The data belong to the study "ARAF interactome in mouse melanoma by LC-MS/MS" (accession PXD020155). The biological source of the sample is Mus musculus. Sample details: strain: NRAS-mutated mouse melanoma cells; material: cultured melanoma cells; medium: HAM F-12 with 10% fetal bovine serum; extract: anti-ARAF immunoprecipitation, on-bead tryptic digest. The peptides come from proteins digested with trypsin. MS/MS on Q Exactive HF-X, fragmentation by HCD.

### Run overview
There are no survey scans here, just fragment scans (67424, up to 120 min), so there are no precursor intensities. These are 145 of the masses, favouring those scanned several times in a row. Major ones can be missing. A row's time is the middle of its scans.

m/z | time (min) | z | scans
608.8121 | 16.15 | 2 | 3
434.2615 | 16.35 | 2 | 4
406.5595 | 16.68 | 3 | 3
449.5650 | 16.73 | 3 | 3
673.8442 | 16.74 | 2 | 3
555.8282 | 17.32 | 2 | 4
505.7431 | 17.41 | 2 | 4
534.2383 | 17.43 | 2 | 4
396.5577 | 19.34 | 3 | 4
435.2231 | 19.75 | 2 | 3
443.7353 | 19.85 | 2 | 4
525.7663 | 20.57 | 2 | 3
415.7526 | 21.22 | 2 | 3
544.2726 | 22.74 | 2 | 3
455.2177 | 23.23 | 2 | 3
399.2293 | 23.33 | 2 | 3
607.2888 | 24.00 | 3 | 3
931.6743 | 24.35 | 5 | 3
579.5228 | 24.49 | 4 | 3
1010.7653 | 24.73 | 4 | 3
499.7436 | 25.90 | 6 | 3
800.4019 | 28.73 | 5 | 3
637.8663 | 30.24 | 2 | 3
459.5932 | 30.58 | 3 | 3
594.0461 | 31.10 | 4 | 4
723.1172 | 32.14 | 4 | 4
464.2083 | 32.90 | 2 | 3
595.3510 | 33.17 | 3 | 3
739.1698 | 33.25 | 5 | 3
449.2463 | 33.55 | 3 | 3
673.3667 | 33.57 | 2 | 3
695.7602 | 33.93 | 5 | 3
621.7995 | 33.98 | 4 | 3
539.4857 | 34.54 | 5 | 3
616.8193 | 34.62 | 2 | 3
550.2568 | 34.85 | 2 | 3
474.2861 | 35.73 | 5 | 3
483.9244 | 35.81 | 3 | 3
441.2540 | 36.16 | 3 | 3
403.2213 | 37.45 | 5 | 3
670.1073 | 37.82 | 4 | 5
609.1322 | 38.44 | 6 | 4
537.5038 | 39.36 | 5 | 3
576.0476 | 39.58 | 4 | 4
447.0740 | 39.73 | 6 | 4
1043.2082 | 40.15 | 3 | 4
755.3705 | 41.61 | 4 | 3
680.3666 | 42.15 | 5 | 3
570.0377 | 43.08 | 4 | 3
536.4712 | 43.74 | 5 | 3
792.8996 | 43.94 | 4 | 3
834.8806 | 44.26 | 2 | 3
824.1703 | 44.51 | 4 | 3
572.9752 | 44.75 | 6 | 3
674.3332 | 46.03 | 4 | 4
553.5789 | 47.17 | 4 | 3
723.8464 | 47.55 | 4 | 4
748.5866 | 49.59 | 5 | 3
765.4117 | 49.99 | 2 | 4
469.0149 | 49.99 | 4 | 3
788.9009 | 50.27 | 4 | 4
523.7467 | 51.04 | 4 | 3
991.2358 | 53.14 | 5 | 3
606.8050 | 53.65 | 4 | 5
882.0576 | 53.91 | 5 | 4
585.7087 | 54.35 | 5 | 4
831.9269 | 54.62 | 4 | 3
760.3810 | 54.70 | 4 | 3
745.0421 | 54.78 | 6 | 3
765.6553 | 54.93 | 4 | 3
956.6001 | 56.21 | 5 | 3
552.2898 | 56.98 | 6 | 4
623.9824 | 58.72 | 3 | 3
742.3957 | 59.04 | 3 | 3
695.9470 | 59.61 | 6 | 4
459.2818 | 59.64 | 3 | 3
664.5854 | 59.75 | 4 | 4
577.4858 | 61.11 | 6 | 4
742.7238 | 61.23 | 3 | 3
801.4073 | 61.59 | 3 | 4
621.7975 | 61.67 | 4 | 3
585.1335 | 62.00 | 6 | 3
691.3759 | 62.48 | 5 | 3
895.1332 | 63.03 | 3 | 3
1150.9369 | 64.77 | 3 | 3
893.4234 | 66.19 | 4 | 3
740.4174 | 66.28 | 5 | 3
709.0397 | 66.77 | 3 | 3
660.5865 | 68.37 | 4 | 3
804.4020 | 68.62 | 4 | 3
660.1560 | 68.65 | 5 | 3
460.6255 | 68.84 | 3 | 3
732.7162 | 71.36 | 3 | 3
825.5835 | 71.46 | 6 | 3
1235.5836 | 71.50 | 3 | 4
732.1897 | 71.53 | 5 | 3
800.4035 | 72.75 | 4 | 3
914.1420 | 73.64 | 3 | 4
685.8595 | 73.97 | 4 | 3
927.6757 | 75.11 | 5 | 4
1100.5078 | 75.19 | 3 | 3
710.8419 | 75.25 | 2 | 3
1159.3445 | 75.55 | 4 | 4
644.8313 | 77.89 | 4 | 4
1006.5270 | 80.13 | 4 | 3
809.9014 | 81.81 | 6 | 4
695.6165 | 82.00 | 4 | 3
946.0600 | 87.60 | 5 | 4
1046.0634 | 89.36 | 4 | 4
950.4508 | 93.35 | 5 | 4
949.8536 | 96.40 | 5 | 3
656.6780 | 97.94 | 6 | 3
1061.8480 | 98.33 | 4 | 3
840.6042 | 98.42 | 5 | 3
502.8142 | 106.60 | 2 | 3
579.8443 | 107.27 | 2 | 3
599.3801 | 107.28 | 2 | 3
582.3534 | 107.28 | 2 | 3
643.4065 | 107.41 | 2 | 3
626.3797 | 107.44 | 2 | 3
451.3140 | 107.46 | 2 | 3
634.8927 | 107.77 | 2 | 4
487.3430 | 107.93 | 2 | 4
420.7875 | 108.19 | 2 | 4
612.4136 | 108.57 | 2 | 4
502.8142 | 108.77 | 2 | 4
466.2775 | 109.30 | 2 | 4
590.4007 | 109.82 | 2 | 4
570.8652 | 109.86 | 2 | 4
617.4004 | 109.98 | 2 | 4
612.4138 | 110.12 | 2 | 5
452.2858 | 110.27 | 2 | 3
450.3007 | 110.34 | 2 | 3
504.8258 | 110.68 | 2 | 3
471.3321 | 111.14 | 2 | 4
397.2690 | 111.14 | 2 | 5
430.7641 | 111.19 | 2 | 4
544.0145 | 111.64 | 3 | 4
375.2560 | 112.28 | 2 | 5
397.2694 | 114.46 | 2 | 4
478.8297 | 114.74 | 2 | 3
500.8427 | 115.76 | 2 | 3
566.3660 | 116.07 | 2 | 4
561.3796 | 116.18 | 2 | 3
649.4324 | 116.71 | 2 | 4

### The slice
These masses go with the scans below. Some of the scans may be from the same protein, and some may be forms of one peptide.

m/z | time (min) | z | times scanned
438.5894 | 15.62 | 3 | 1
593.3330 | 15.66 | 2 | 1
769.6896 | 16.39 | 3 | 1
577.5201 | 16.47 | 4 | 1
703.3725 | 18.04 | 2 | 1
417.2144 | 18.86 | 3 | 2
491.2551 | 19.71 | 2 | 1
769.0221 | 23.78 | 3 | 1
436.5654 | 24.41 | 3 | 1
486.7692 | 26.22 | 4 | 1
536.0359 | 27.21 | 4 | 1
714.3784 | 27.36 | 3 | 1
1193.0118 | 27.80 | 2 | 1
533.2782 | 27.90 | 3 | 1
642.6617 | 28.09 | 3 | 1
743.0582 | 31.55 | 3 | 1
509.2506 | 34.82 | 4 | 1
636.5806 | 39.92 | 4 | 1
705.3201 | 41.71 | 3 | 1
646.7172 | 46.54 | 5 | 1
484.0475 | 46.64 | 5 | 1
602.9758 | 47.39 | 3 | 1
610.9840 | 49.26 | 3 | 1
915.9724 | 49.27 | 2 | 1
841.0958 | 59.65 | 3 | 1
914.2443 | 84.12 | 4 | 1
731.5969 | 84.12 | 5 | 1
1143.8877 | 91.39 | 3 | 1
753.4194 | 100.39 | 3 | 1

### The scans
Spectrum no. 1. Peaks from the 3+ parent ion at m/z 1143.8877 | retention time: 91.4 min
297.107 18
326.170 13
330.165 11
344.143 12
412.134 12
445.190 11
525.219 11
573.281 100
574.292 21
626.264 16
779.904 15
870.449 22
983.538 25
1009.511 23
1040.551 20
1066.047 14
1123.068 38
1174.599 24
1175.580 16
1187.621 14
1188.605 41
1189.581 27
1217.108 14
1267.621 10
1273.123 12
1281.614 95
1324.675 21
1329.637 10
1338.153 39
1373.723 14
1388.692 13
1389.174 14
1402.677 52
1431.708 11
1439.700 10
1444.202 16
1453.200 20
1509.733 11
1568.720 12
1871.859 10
Sequences that fit: {"MVRADPSLLGFSVNASSERLNMGEIETLDDY": "good, 90%"}
Assignments:
297.107  y2
412.134  y3
525.219  y4
626.264  y5
1568.720  y13
573.281  b5
870.449  b8
983.538  b9
1040.551  b10
1187.621  b11
1373.723  b13
779.904  b15²⁺
1009.511  b19²⁺
1066.047  b20²⁺
1123.068  b21²⁺
1188.605  b22²⁺
1217.108  b23²⁺
1281.614  b24²⁺
1338.153  b25²⁺
1402.677  b26²⁺
1453.200  b27²⁺
1509.733  b28²⁺
1273.123  b24-NH3²⁺
1329.637  b25-NH3²⁺
1444.202  b27-H2O²⁺
330.165  int(TLD)
344.143  int(LDD)
445.190  int(TLDD)

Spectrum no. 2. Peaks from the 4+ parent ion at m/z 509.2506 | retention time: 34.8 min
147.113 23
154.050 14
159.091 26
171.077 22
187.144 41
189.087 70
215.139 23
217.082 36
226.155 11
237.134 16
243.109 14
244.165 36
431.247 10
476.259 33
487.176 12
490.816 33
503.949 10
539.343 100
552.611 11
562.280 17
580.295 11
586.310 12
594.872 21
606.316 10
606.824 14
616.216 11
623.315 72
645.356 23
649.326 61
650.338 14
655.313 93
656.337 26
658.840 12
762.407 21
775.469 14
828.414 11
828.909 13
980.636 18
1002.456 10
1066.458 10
Sequences that fit: {"FGSSPQRDPNWIGDRSSK": "good, 90%"}
Assignments:
147.113  y1
649.326  y6
762.407  y7
580.295  y10²⁺
828.414  y14²⁺
552.611  y14³⁺
159.091  immonium W
828.909  y14²⁺+i

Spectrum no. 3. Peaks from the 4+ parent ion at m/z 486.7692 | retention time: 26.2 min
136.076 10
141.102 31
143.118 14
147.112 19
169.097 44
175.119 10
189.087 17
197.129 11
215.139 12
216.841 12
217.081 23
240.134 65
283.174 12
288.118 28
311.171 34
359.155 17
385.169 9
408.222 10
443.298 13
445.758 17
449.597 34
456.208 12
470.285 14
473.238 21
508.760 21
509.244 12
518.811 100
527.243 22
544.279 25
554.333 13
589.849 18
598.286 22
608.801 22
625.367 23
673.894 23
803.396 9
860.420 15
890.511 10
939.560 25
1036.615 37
Sequences that fit: {"SEAAPAAPAAAPPAEKAPAKK": "firm, 99%"}
Assignments:
147.112  y1
443.298  y4
939.560  y9
470.285  y9²⁺
1036.615  y10
518.811  y10²⁺
554.333  y11²⁺
589.849  y12²⁺
625.367  y13²⁺
673.894  y14²⁺
449.597  y14³⁺
217.081  b2
288.118  b3
359.155  b4
456.208  b5
527.243  b6
598.286  b7
189.087  a2
141.102  int(AP-CO)
169.097  int(AP)
240.134  int(AAP)
311.171  int(AAPA)
408.222  int(PAAPA)

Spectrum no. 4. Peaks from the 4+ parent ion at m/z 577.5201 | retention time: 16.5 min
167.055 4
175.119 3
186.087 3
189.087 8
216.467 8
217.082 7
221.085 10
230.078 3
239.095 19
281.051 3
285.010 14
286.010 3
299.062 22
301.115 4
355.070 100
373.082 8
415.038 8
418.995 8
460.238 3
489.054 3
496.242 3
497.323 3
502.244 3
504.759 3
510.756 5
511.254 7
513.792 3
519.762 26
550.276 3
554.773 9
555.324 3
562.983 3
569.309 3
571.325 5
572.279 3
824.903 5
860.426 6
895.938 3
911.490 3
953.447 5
Sequences that fit: {"SEANDAADSSAKEKGEEKPESK": "good, 90%"}
Assignments:
460.238  y4
824.903  y15²⁺
550.276  y15³⁺
860.426  y16²⁺
895.938  y17²⁺
953.447  y18²⁺
217.082  b2
572.279  y10-NH3²⁺
189.087  a2

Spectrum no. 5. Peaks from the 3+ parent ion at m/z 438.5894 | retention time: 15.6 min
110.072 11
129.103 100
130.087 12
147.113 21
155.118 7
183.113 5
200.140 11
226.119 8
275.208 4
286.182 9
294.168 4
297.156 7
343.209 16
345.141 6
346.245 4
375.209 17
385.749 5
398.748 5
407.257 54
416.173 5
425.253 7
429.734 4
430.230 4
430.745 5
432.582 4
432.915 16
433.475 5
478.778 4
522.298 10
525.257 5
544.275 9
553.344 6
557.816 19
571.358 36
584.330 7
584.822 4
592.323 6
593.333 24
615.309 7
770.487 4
Sequences that fit: {"KAASGEAKPQAKK": "firm, 99%"}
Assignments:
147.113  y1
275.208  y2
346.245  y3
571.358  y5
286.182  y5²⁺
770.487  y7
385.749  y7²⁺
478.778  y9²⁺
522.298  y10²⁺
557.816  y11²⁺
593.333  y12²⁺
200.140  b2
544.275  b6
615.309  b7
584.330  b12²⁺
129.103  y1-H2O
130.087  y1-NH3
584.822  y12-NH3²⁺
183.113  b2-NH3
432.582  p-H2O³⁺
432.915  p-NH3³⁺
226.119  int(PQ)
297.156  int(PQA)
345.141  int(ASGE)
425.253  int(AKPQ)

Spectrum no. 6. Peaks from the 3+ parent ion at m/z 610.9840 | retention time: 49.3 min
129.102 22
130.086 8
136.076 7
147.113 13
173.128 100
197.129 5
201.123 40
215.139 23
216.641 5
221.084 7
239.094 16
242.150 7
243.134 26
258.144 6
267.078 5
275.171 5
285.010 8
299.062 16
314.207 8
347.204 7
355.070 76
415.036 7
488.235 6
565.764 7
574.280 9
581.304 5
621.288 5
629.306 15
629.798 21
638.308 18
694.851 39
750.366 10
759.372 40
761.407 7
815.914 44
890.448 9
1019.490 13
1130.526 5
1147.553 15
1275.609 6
Sequences that fit: {"SLLEIQQEEARQMQK": "firm, 99%"}
Assignments:
147.113  y1
275.171  y2
761.407  y6
890.448  y7
1019.490  y8
1147.553  y9
574.280  y9²⁺
1275.609  y10
638.308  y10²⁺
694.851  y11²⁺
759.372  y12²⁺
815.914  y13²⁺
201.123  b2
314.207  b3
129.102  y1-H2O
130.086  y1-NH3
258.144  y2-NH3
1130.526  y9-NH3
565.764  y9-NH3²⁺
629.306  y10-H2O²⁺
629.798  y10-NH3²⁺
750.366  y12-H2O²⁺
173.128  a2
215.139  int(LE-CO)
242.150  int(IQ)
243.134  int(LE)

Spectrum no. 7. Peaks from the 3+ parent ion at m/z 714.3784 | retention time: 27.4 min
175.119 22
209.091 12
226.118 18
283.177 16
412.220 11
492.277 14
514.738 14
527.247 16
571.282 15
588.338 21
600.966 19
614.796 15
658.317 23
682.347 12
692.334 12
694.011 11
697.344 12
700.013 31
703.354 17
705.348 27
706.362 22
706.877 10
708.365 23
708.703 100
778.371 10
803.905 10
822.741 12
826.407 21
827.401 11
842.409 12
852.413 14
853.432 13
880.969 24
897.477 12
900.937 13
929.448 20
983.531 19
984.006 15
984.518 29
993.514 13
Sequences that fit: {"SHRHQGPGGNLPPRTFINR": "tentative, 60%"}
Assignments:
175.119  y1
880.969  y16²⁺
514.738  b10²⁺
571.282  b11²⁺
984.006  b18²⁺
983.531  y8-NH3
492.277  y8-NH3²⁺
708.703  p-NH3³⁺

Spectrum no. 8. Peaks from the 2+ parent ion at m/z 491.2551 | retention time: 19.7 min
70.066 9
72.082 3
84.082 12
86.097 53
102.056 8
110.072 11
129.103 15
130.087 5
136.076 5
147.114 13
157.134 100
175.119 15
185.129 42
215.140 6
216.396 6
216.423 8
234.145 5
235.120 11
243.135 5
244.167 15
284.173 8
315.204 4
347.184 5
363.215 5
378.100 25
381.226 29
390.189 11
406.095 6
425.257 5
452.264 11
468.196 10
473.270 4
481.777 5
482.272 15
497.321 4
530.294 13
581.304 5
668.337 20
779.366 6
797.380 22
Sequences that fit: {"ALESEAPHK": "firm, 99%"}
Assignments:
147.114  y1
284.173  y2
381.226  y3
452.264  y4
581.304  y5
668.337  y6
797.380  y7
185.129  b2
129.103  y1-H2O
130.087  y1-NH3
363.215  y3-H2O
779.366  y7-H2O
390.189  y7-H2O²⁺
157.134  a2
215.140  int(LE-CO)
235.120  int(PH)
243.135  int(LE)
70.066  immonium P
84.082  immonium K-NH3
86.097  immonium L/I
102.056  immonium E
110.072  immonium H

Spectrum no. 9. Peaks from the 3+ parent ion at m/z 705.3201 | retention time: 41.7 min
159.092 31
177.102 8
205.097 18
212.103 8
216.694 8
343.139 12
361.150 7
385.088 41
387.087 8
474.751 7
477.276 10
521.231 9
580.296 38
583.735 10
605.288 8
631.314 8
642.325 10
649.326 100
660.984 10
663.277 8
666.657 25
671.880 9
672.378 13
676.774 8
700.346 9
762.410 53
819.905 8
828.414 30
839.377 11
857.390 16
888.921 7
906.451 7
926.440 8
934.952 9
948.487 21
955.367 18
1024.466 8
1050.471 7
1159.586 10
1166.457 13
Against scan 2, this peptide measures about 79.97 Da heavier. Recurring here: scan 2's y6, y7, y10²⁺ and y14²⁺.
Sequences that fit: {"FGSS(ph)PQRDPNWIGDRSSK": "fair, 75%", "FGS(ph)SPQRDPNWIGDRSSK": "speculative, 15%"}
Assignments, assuming the first:
477.276  y4
649.326  y6
762.410  y7
948.487  y8
474.751  y8²⁺
1159.586  y10
580.296  y10²⁺
828.414  y14²⁺
205.097  b2
955.367  b8
1166.457  b10
583.735  b10²⁺
676.774  b11²⁺
631.314  y6-H2O
819.905  y14-NH3²⁺
906.451  y16-H3PO4²⁺
934.952  y17-H3PO4²⁺
361.150  b4-H3PO4
857.390  b8-H3PO4
177.102  a2
212.103  int(PN)
159.092  immonium W

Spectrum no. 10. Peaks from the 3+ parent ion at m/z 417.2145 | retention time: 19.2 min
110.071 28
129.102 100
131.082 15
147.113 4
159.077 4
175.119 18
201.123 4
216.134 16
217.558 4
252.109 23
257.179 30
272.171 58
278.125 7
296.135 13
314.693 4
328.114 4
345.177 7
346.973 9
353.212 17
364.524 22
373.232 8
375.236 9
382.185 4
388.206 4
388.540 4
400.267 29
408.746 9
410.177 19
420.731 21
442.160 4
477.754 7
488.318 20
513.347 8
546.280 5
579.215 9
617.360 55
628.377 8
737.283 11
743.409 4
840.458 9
Sequences that fit: {"SAHNPDDIKPR": "firm, 99%"}
Assignments:
175.119  y1
272.171  y2
400.267  y3
513.347  y4
257.179  y4²⁺
628.377  y5
314.693  y5²⁺
743.409  y6
840.458  y7
420.731  y7²⁺
477.754  y8²⁺
546.280  y9²⁺
364.524  y9³⁺
388.206  y10³⁺
159.077  b2
296.135  b3
410.177  b4
737.283  b7
278.125  b3-H2O
131.082  a2
382.185  a4
252.109  int(HN)
328.114  int(PDD)
110.071  immonium H
388.540  y10³⁺+i

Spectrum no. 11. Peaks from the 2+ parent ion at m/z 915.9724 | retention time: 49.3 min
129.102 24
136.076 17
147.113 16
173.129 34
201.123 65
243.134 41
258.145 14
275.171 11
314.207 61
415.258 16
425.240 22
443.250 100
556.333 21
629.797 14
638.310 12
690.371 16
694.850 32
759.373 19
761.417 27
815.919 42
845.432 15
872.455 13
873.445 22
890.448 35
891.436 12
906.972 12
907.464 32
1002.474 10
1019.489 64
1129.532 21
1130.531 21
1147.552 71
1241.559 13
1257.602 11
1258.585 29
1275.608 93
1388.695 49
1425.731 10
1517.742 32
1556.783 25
Same neutral mass as scan 6, in a different charge state and at about the same time. Shared peaks include scan 6's y7, y8, y9, y10, y10²⁺, y11²⁺, y12²⁺ and y13²⁺.
Sequences that fit: {"SLLEIQQEEARQMQK": "firm, 99%"}
Assignments:
147.113  y1
275.171  y2
690.371  y5
761.417  y6
890.448  y7
1019.489  y8
1147.552  y9
1275.608  y10
638.310  y10²⁺
1388.695  y11
694.850  y11²⁺
1517.742  y12
759.373  y12²⁺
815.919  y13²⁺
872.455  y14²⁺
201.123  b2
314.207  b3
443.250  b4
556.333  b5
1425.731  b12
1556.783  b13
129.102  y1-H2O
258.145  y2-NH3
1002.474  y8-NH3
1129.532  y9-H2O
1130.531  y9-NH3
1257.602  y10-H2O
1258.585  y10-NH3
629.797  y10-NH3²⁺
425.240  b4-H2O
173.129  a2
415.258  a4
906.972  p-H2O²⁺
907.464  p-NH3²⁺
243.134  int(LE)

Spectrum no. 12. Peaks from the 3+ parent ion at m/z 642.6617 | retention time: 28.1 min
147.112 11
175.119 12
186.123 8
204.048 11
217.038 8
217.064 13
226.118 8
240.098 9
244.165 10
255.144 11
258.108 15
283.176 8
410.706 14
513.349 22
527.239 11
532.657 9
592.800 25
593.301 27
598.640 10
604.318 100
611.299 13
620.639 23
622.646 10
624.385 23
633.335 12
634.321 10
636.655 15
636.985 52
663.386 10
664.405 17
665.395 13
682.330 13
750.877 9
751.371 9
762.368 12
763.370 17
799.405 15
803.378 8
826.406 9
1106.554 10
Sequences that fit: {"DGRTSFRPVEVAGQHGGR": "good, 90%"}
Assignments:
175.119  y1
611.299  y6
682.330  y7
1106.554  y11
799.405  y15²⁺
604.318  y17³⁺
410.706  b7²⁺
750.877  b14²⁺
803.378  b7-NH3
636.655  p-H2O³⁺
636.985  p-NH3³⁺

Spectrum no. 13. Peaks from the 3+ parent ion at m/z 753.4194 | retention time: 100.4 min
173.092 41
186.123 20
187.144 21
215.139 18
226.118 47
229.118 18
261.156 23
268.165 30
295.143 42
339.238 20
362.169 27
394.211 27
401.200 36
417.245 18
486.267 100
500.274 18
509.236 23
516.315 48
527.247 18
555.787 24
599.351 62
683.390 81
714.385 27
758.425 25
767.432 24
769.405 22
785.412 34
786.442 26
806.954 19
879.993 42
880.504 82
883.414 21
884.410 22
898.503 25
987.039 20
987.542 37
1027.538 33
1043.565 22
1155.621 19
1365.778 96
Sequences that fit: {"ATLDVFFVPLKELADLPQNK": "firm, 99%"}
Assignments:
261.156  y2
486.267  y4
599.351  y5
714.385  y6
785.412  y7
898.503  y8
1027.538  y9
1155.621  y10
1365.778  y12
683.390  y12²⁺
879.993  y15²⁺
987.039  y17²⁺
1043.565  y18²⁺
173.092  b2
401.200  b4
500.274  b5
880.504  y8-H2O
268.165  b3-H2O
187.144  int(TL-CO)
215.139  int(TL)
226.118  int(PQ)
229.118  int(LD)
295.143  int(FF)
339.238  int(PLK)
362.169  int(DVF)
394.211  int(VFF)
509.236  int(DVFF)
987.542  y17²⁺+i

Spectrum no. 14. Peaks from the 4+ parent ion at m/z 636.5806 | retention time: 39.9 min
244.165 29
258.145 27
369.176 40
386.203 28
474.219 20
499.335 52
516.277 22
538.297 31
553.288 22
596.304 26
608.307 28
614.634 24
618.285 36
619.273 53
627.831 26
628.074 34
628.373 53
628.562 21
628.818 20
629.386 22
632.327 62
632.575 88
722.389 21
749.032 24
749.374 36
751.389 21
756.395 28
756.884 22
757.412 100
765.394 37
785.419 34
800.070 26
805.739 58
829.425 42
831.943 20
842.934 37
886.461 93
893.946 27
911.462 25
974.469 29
Sequences that fit: {"KGLFFEHDLRGQTQEEEVRPK": "firm, 99%"}
Assignments:
244.165  y2
499.335  y4
628.373  y5
757.412  y6
886.461  y7
785.419  y13²⁺
842.934  y14²⁺
911.462  y15²⁺
749.032  y18³⁺
805.739  y20³⁺
722.389  b6
974.469  b8
765.394  b13²⁺
829.425  b14²⁺
553.288  b14³⁺
893.946  b15²⁺
596.304  b15³⁺
756.395  b13-H2O²⁺
756.884  b13-NH3²⁺
632.327  p-NH3⁴⁺
632.575  p-NH3⁴⁺+i

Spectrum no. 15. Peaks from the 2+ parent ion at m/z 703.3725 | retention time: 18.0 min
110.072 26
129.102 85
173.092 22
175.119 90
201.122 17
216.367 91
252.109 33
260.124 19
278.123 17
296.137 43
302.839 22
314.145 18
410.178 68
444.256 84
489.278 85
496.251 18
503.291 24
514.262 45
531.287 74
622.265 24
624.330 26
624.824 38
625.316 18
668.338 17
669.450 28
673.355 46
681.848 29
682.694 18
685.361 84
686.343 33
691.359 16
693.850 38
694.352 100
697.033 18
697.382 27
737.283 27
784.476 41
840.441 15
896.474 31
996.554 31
Relative to scan 10, this peptide measures about 156.11 Da heavier. Recurring here: scan 10's b3, b4, b7 and y1. Moved by the same mass, divided by the ion's charge: scan 10's y4 to 669.450 (y5 here), y5 to 784.476 (y6 here), y7 to 996.554 (y8 here), y9²⁺ to 624.330 (y10²⁺ here).
Sequences that fit: {"SAHNPDDIKPRR": "good, 90%"}
Assignments:
175.119  y1
669.450  y5
784.476  y6
996.554  y8
624.330  y10²⁺
296.137  b3
410.178  b4
737.283  b7
278.123  b3-H2O
110.072  immonium H

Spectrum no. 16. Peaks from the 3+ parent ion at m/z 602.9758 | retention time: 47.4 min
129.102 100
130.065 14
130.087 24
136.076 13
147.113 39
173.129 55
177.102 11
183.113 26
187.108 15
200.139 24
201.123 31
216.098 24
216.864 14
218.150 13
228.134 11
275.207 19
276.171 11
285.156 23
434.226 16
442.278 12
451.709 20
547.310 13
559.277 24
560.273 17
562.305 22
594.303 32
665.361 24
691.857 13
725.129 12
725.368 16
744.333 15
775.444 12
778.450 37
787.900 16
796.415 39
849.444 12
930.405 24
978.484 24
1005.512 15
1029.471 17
Sequences that fit: unknown

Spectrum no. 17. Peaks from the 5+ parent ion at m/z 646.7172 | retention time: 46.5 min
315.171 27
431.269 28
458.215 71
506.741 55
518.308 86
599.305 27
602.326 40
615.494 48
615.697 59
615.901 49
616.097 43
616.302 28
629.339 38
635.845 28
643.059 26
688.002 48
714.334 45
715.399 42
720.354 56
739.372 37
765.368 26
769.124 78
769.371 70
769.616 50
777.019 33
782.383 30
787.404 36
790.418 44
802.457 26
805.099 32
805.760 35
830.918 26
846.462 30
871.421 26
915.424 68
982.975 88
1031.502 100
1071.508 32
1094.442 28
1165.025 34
Sequences that fit: {"GVPNHIHMGAGPPPQFNRMEEMGVQSGRAK": "good, 90%"}
Assignments:
431.269  y4
518.308  y5
802.457  y8
982.975  y17²⁺
1031.502  y18²⁺
688.002  y18³⁺
720.354  y19³⁺
739.372  y20³⁺
871.421  y24³⁺
1071.508  b11
629.339  y6-NH3
315.171  y6-NH3²⁺
599.305  int(PNHIH)

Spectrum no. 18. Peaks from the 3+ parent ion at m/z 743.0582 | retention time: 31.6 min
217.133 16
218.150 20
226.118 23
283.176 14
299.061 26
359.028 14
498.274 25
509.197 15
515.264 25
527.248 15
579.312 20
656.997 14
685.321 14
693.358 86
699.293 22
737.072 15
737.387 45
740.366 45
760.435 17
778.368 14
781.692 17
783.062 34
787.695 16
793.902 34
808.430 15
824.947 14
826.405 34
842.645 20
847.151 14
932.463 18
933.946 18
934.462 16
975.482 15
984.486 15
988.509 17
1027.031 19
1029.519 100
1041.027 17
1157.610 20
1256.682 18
Sequences that fit: {"TSFRPVEVAGQHGGRSAETLK": "tentative, 60%"}
Assignments:
933.946  b18²⁺
984.486  b19²⁺
1041.027  b20²⁺
975.482  b19-H2O²⁺
737.387  p-NH3³⁺

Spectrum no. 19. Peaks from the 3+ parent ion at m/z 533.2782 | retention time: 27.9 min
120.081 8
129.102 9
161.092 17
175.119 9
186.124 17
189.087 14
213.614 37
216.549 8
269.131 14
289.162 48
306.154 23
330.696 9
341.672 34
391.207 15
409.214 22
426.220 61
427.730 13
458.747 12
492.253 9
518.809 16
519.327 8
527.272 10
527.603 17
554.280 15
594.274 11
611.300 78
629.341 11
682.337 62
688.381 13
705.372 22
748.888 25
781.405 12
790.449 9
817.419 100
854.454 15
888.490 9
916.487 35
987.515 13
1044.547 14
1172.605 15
Relative to scan 12, this peptide measures about 328.15 Da lighter. Recurring here: scan 12's y1, y6 and y7.
Sequences that fit: {"TSFRPVEVAGQHGGR": "firm, 99%"}
Assignments:
175.119  y1
289.162  y3
426.220  y4
213.614  y4²⁺
554.280  y5
611.300  y6
306.154  y6²⁺
682.337  y7
341.672  y7²⁺
781.405  y8
391.207  y8²⁺
705.372  y13²⁺
748.888  y14²⁺
189.087  b2
492.253  b4
688.381  b6
817.419  b7
409.214  b7²⁺
916.487  b8
458.747  b8²⁺
1044.547  b10
1172.605  b11
269.131  y5-NH3²⁺
594.274  y6-NH3
161.092  a2
888.490  a8
527.272  p-H2O³⁺
527.603  p-NH3³⁺
120.081  immonium F

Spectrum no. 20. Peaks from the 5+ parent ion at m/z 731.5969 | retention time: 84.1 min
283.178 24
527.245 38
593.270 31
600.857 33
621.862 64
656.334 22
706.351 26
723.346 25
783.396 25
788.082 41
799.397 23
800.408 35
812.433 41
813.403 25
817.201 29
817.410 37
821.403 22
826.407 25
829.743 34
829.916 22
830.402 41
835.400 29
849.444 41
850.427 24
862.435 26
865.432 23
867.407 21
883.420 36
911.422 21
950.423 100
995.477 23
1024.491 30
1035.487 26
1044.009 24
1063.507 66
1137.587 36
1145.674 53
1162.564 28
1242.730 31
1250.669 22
Sequences that fit: {"YRGSEIEDLVLLDEEARPVNLPPALKHPQELL": "good, 90%"}
Assignments:
1145.674  y10
1242.730  y11
621.862  y11²⁺
593.270  b5
706.351  b6
835.400  b7
950.423  b8
1063.507  b9
1162.564  b10

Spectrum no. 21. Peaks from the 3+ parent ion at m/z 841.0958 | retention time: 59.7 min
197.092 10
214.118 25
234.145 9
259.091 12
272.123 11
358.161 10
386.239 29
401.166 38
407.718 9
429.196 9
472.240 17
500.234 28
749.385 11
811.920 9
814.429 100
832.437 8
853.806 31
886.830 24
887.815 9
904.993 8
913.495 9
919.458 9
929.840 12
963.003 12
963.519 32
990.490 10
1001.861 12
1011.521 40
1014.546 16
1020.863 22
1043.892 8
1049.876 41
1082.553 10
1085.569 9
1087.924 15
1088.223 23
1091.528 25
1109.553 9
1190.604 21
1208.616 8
Sequences that fit: {"AAEEVPPPSEGLASTATVPETTPAAK": "good, 90%"}
Assignments:
386.239  y4
814.429  y8
407.718  y8²⁺
913.495  y9
1014.546  y10
963.003  y20²⁺
1011.521  y21²⁺
272.123  b3
401.166  b4
500.234  b5
749.385  y16-NH3²⁺
472.240  a5
259.091  int(EE)
358.161  int(EEV)
429.196  int(AEEV)

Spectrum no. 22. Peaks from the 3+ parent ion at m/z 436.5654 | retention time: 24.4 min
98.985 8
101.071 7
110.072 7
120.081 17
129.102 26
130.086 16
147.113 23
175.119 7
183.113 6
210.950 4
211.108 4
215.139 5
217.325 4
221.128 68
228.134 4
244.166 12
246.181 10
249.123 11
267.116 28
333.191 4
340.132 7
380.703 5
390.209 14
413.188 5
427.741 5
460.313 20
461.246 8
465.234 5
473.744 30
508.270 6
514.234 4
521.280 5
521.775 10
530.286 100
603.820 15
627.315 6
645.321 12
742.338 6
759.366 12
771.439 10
Sequences that fit: {"TFINRNTAGTGR": "firm, 99%"}
Assignments:
175.119  y1
333.191  y3
390.209  y4
461.246  y5
473.744  y9²⁺
530.286  y10²⁺
603.820  y11²⁺
249.123  b2
465.234  y9-NH3²⁺
521.280  y10-H2O²⁺
521.775  y10-NH3²⁺
221.128  a2
228.134  int(IN)
120.081  immonium F

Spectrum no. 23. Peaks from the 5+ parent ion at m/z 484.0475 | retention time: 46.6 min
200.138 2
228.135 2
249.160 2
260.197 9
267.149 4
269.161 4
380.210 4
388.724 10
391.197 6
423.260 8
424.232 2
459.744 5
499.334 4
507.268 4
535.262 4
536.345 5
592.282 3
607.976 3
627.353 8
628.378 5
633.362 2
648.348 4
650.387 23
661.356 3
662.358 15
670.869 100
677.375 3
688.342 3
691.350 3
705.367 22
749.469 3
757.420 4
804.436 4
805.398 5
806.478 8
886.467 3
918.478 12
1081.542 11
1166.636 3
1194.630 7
Sequences that fit: {"GLFFEHDLRGQTQEEEVRPK selected as M+1": "good, 90%"}
Assignments:
499.334  y4
628.378  y5
757.420  y6
886.467  y7
607.976  y15³⁺

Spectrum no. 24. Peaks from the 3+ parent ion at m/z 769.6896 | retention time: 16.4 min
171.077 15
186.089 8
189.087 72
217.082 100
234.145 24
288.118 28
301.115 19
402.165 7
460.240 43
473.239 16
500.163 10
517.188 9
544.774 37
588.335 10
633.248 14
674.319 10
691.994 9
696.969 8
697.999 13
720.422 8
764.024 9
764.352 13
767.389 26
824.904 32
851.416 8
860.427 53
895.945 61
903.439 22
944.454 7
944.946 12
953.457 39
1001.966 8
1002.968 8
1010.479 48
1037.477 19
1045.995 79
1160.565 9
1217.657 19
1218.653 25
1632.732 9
Same neutral mass as scan 4, at another charge and at about the same time. The peaks in common include scan 4's b2, y4, y15²⁺, y16²⁺, y17²⁺ and y18²⁺.
Sequences that fit: {"SEANDAADSSAKEKGEEKPESK": "firm, 99%"}
Assignments:
234.145  y2
460.240  y4
588.335  y5
903.439  y8
1160.565  y10
767.389  y14²⁺
824.904  y15²⁺
860.427  y16²⁺
895.945  y17²⁺
953.457  y18²⁺
1010.479  y19²⁺
1045.995  y20²⁺
217.082  b2
288.118  b3
402.165  b4
517.188  b5
1037.477  b20²⁺
851.416  y16-H2O²⁺
944.454  y18-H2O²⁺
944.946  y18-NH3²⁺
1001.966  y19-NH3²⁺
500.163  b5-NH3
189.087  a2
764.024  p-NH3³⁺
186.089  int(AN)
301.115  int(AND)
764.352  p-NH3³⁺+i

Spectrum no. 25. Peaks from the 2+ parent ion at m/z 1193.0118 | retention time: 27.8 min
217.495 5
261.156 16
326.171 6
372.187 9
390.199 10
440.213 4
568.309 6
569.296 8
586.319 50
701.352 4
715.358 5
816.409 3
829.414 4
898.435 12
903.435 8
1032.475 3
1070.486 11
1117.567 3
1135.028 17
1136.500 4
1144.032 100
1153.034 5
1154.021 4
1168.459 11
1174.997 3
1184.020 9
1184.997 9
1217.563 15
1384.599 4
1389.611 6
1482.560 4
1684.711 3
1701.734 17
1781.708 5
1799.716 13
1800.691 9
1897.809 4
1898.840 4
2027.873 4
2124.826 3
Sequences that fit: {"GTVTGERQS(ph)GDGQESTEPVENK": "firm, 98%"}
Assignments:
261.156  y2
390.199  y3
586.319  y5
715.358  y6
816.409  y7
903.435  y8
1032.475  y9
1217.563  y11
1389.611  y13
701.352  b7
829.414  b8
1168.459  b11
1482.560  b14
1799.716  b17
372.187  y3-H2O
568.309  y5-H2O
569.296  y5-NH3
898.435  b9-H3PO4
1070.486  b11-H3PO4
1384.599  b14-H3PO4
1701.734  b17-H3PO4
1781.708  b17-H2O
1144.032  p-H3PO4²⁺
1184.020  p-H2O²⁺
326.171  int(EPV)
440.213  int(PVEN)

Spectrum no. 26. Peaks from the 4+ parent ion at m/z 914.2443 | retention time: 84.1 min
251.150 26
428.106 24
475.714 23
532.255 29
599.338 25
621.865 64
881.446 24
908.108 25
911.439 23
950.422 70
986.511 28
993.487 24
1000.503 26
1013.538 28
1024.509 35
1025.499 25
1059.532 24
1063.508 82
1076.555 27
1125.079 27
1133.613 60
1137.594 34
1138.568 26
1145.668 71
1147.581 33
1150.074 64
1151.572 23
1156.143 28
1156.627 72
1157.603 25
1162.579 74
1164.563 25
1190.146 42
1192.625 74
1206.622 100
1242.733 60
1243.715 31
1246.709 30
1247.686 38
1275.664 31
The same neutral mass as scan 20, at another charge and at about the same time. The peaks in common include scan 20's b8, b9, b10, y10, y11 and y11²⁺.
Sequences that fit: {"YRGSEIEDLVLLDEEARPVNLPPALKHPQELL": "good, 90%"}
Assignments:
599.338  y5
1145.668  y10
1242.733  y11
621.865  y11²⁺
1133.613  y20²⁺
1190.146  y21²⁺
1246.709  y22²⁺
950.422  b8
475.714  b8²⁺
1063.508  b9
532.255  b9²⁺
1162.579  b10
1275.664  b11
881.446  b15²⁺
1150.074  b20²⁺
1206.622  b21²⁺

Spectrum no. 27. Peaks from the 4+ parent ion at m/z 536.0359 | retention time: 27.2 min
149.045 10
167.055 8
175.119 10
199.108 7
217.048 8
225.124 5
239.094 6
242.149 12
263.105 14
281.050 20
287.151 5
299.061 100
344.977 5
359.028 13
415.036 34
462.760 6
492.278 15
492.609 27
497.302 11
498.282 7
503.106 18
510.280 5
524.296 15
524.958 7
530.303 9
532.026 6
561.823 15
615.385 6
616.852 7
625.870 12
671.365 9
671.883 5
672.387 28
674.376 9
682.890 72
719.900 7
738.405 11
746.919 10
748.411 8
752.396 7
Sequences that fit: {"SHRHQGPGGNLPPRTFINR": "tentative, 60%"}
Assignments:
175.119  y1
671.365  y12²⁺
719.900  y13²⁺
748.411  y14²⁺
492.278  y8-NH3²⁺

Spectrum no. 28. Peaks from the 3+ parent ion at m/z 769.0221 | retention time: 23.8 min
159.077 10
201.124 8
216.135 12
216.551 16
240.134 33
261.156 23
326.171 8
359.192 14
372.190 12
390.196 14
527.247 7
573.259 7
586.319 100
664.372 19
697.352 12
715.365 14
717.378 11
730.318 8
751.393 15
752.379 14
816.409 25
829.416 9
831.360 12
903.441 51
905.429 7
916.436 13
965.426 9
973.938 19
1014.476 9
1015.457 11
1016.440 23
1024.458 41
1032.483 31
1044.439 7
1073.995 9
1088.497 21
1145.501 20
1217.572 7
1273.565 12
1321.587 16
Relative to scan 25, this peptide measures about 79.96 Da lighter. The peaks in common include that scan's y2, y3, y5, y6, y7, y8, y9 and y11. Shifted by that mass: scan 25's b11 to 1088.497.
Sequences that fit: {"GTVTGERQSGDGQESTEPVENK": "firm, 99%"}
Assignments:
261.156  y2
390.196  y3
586.319  y5
715.365  y6
816.409  y7
903.441  y8
1032.483  y9
1217.572  y11
973.938  y18²⁺
1024.458  y19²⁺
1073.995  y20²⁺
159.077  b2
359.192  b4
829.416  b8
1088.497  b11
573.259  b12²⁺
1273.565  b13
372.190  y3-H2O
697.352  y6-H2O
1014.476  y9-H2O
1015.457  y9-NH3
730.318  y14-NH3²⁺
965.426  y18-NH3²⁺
240.134  b3-H2O
527.247  b6-H2O
201.124  int(TV)
326.171  int(EPV)

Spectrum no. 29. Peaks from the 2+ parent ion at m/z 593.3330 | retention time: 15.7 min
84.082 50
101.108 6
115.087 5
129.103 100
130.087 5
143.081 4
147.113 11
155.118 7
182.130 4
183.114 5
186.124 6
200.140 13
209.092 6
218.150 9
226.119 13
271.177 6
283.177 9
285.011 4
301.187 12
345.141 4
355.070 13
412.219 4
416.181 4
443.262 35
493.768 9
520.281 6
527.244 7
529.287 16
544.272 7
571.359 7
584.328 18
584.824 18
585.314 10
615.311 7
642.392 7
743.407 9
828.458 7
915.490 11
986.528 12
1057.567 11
Relative to scan 5, this peptide measures about 128.09 Da lighter. The peaks in common include scan 5's b2, b6, b7 and y1. Moved by the same mass, divided by the ion's charge: that scan's b12²⁺ to 520.281 (b11²⁺ here), y3 to 218.150 (y2 here), y5 to 443.262 (y4 here), y7 to 642.392 (y6 here), y11²⁺ to 493.768 (y10²⁺ here).
Sequences that fit: {"KAASGEAKPQAK": "firm, 99%"}
Assignments:
147.113  y1
218.150  y2
443.262  y4
571.359  y5
642.392  y6
828.458  y8
915.490  y9
986.528  y10
493.768  y10²⁺
1057.567  y11
529.287  y11²⁺
200.140  b2
271.177  b3
544.272  b6
615.311  b7
743.407  b8
520.281  b11²⁺
129.103  y1-H2O
130.087  y1-NH3
182.130  b2-H2O
183.114  b2-NH3
527.244  b6-NH3
412.219  b9-NH3²⁺
101.108  a1
584.328  p-H2O²⁺
584.824  p-NH3²⁺
115.087  int(AA-CO)
143.081  int(AA)
226.119  int(PQ)
345.141  int(ASGE)
84.082  immonium K-NH3

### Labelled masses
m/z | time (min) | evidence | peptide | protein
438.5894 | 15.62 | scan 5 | KAASGEAKPQAKK | H1-2
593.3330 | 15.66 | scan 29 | KAASGEAKPQAK | H1-2
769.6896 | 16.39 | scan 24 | SEANDAADSSAKEKGEEKPESK | Casc3
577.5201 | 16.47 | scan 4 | SEANDAADSSAKEKGEEKPESK | Casc3
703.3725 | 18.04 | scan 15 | SAHNPDDIKPRR | Casc3
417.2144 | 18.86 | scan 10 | SAHNPDDIKPR | Casc3
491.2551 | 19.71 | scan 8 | ALESEAPHK | Cdkn2aip
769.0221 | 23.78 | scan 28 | GTVTGERQSGDGQESTEPVENK | Casc3
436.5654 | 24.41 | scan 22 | TFINRNTAGTGR | Casc3
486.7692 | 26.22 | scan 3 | SEAAPAAPAAAPPAEKAPAKK | H1-2
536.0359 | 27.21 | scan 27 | SHRHQGPGGNLPPRTFINR (uncertain) | Casc3, if the peptide is right
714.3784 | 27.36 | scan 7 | SHRHQGPGGNLPPRTFINR (uncertain) | Casc3, if the peptide is right
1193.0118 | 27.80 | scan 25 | GTVTGERQS(ph)GDGQESTEPVENK | Casc3
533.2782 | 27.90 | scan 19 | TSFRPVEVAGQHGGR | Casc3
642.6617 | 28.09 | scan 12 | DGRTSFRPVEVAGQHGGR | Casc3
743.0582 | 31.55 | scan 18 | TSFRPVEVAGQHGGRSAETLK (uncertain) | Casc3, if the peptide is right
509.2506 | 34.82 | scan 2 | FGSSPQRDPNWIGDRSSK | Casc3
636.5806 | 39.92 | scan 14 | KGLFFEHDLRGQTQEEEVRPK | Casc3
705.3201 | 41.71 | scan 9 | FGSS(ph)PQRDPNWIGDRSSK (site uncertain) | Casc3
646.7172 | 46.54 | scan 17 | GVPNHIHMGAGPPPQFNRMEEMGVQSGRAK | Casc3
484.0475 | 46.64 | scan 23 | GLFFEHDLRGQTQEEEVRPK selected as M+1 | Casc3
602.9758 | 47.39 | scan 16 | unassigned | -
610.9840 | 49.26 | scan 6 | SLLEIQQEEARQMQK | Gigyf2
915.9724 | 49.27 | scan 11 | SLLEIQQEEARQMQK | Gigyf2
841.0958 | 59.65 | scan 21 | AAEEVPPPSEGLASTATVPETTPAAK | Casc3
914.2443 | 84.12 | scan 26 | YRGSEIEDLVLLDEEARPVNLPPALKHPQELL | Cdkn2aip
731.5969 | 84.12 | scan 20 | YRGSEIEDLVLLDEEARPVNLPPALKHPQELL | Cdkn2aip
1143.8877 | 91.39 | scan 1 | MVRADPSLLGFSVNASSERLNMGEIETLDDY | Gigyf2
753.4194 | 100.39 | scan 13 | ATLDVFFVPLKELADLPQNK | Cdkn2aip

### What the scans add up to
- Scans 1, 6 and 11: 2 peptides of GRB10-interacting GYF protein 2 (Gigyf2, Q6Y7W8). These scans cover residues 1003-1017 and 1261-1291 of its 1291 residues.
- Scans 2, 4, 9, 10, 12, 14, 15, 17, 19, 21, 22, 23, 24, 25 and 28: 12 peptides of Protein CASC3 (Casc3, Q8K3W3). These scans cover residues 115-158, 182-202, 243-254, 260-277, 292-303, 318-335, 417-442 and 486-515 of its 698 residues. Scans 7, 18 and 27 may belong here too.
- Scans 3, 5 and 29: 3 peptides of Histone H1.2 (H1-2, P15864). These scans cover residues 2-22 and 110-122 of its 212 residues.
- Scans 8, 13, 20 and 26: 3 peptides of CDKN2A-interacting protein (Cdkn2aip, Q8BI72). These scans cover residues 223-231, 459-478 and 532-563 of its 563 residues.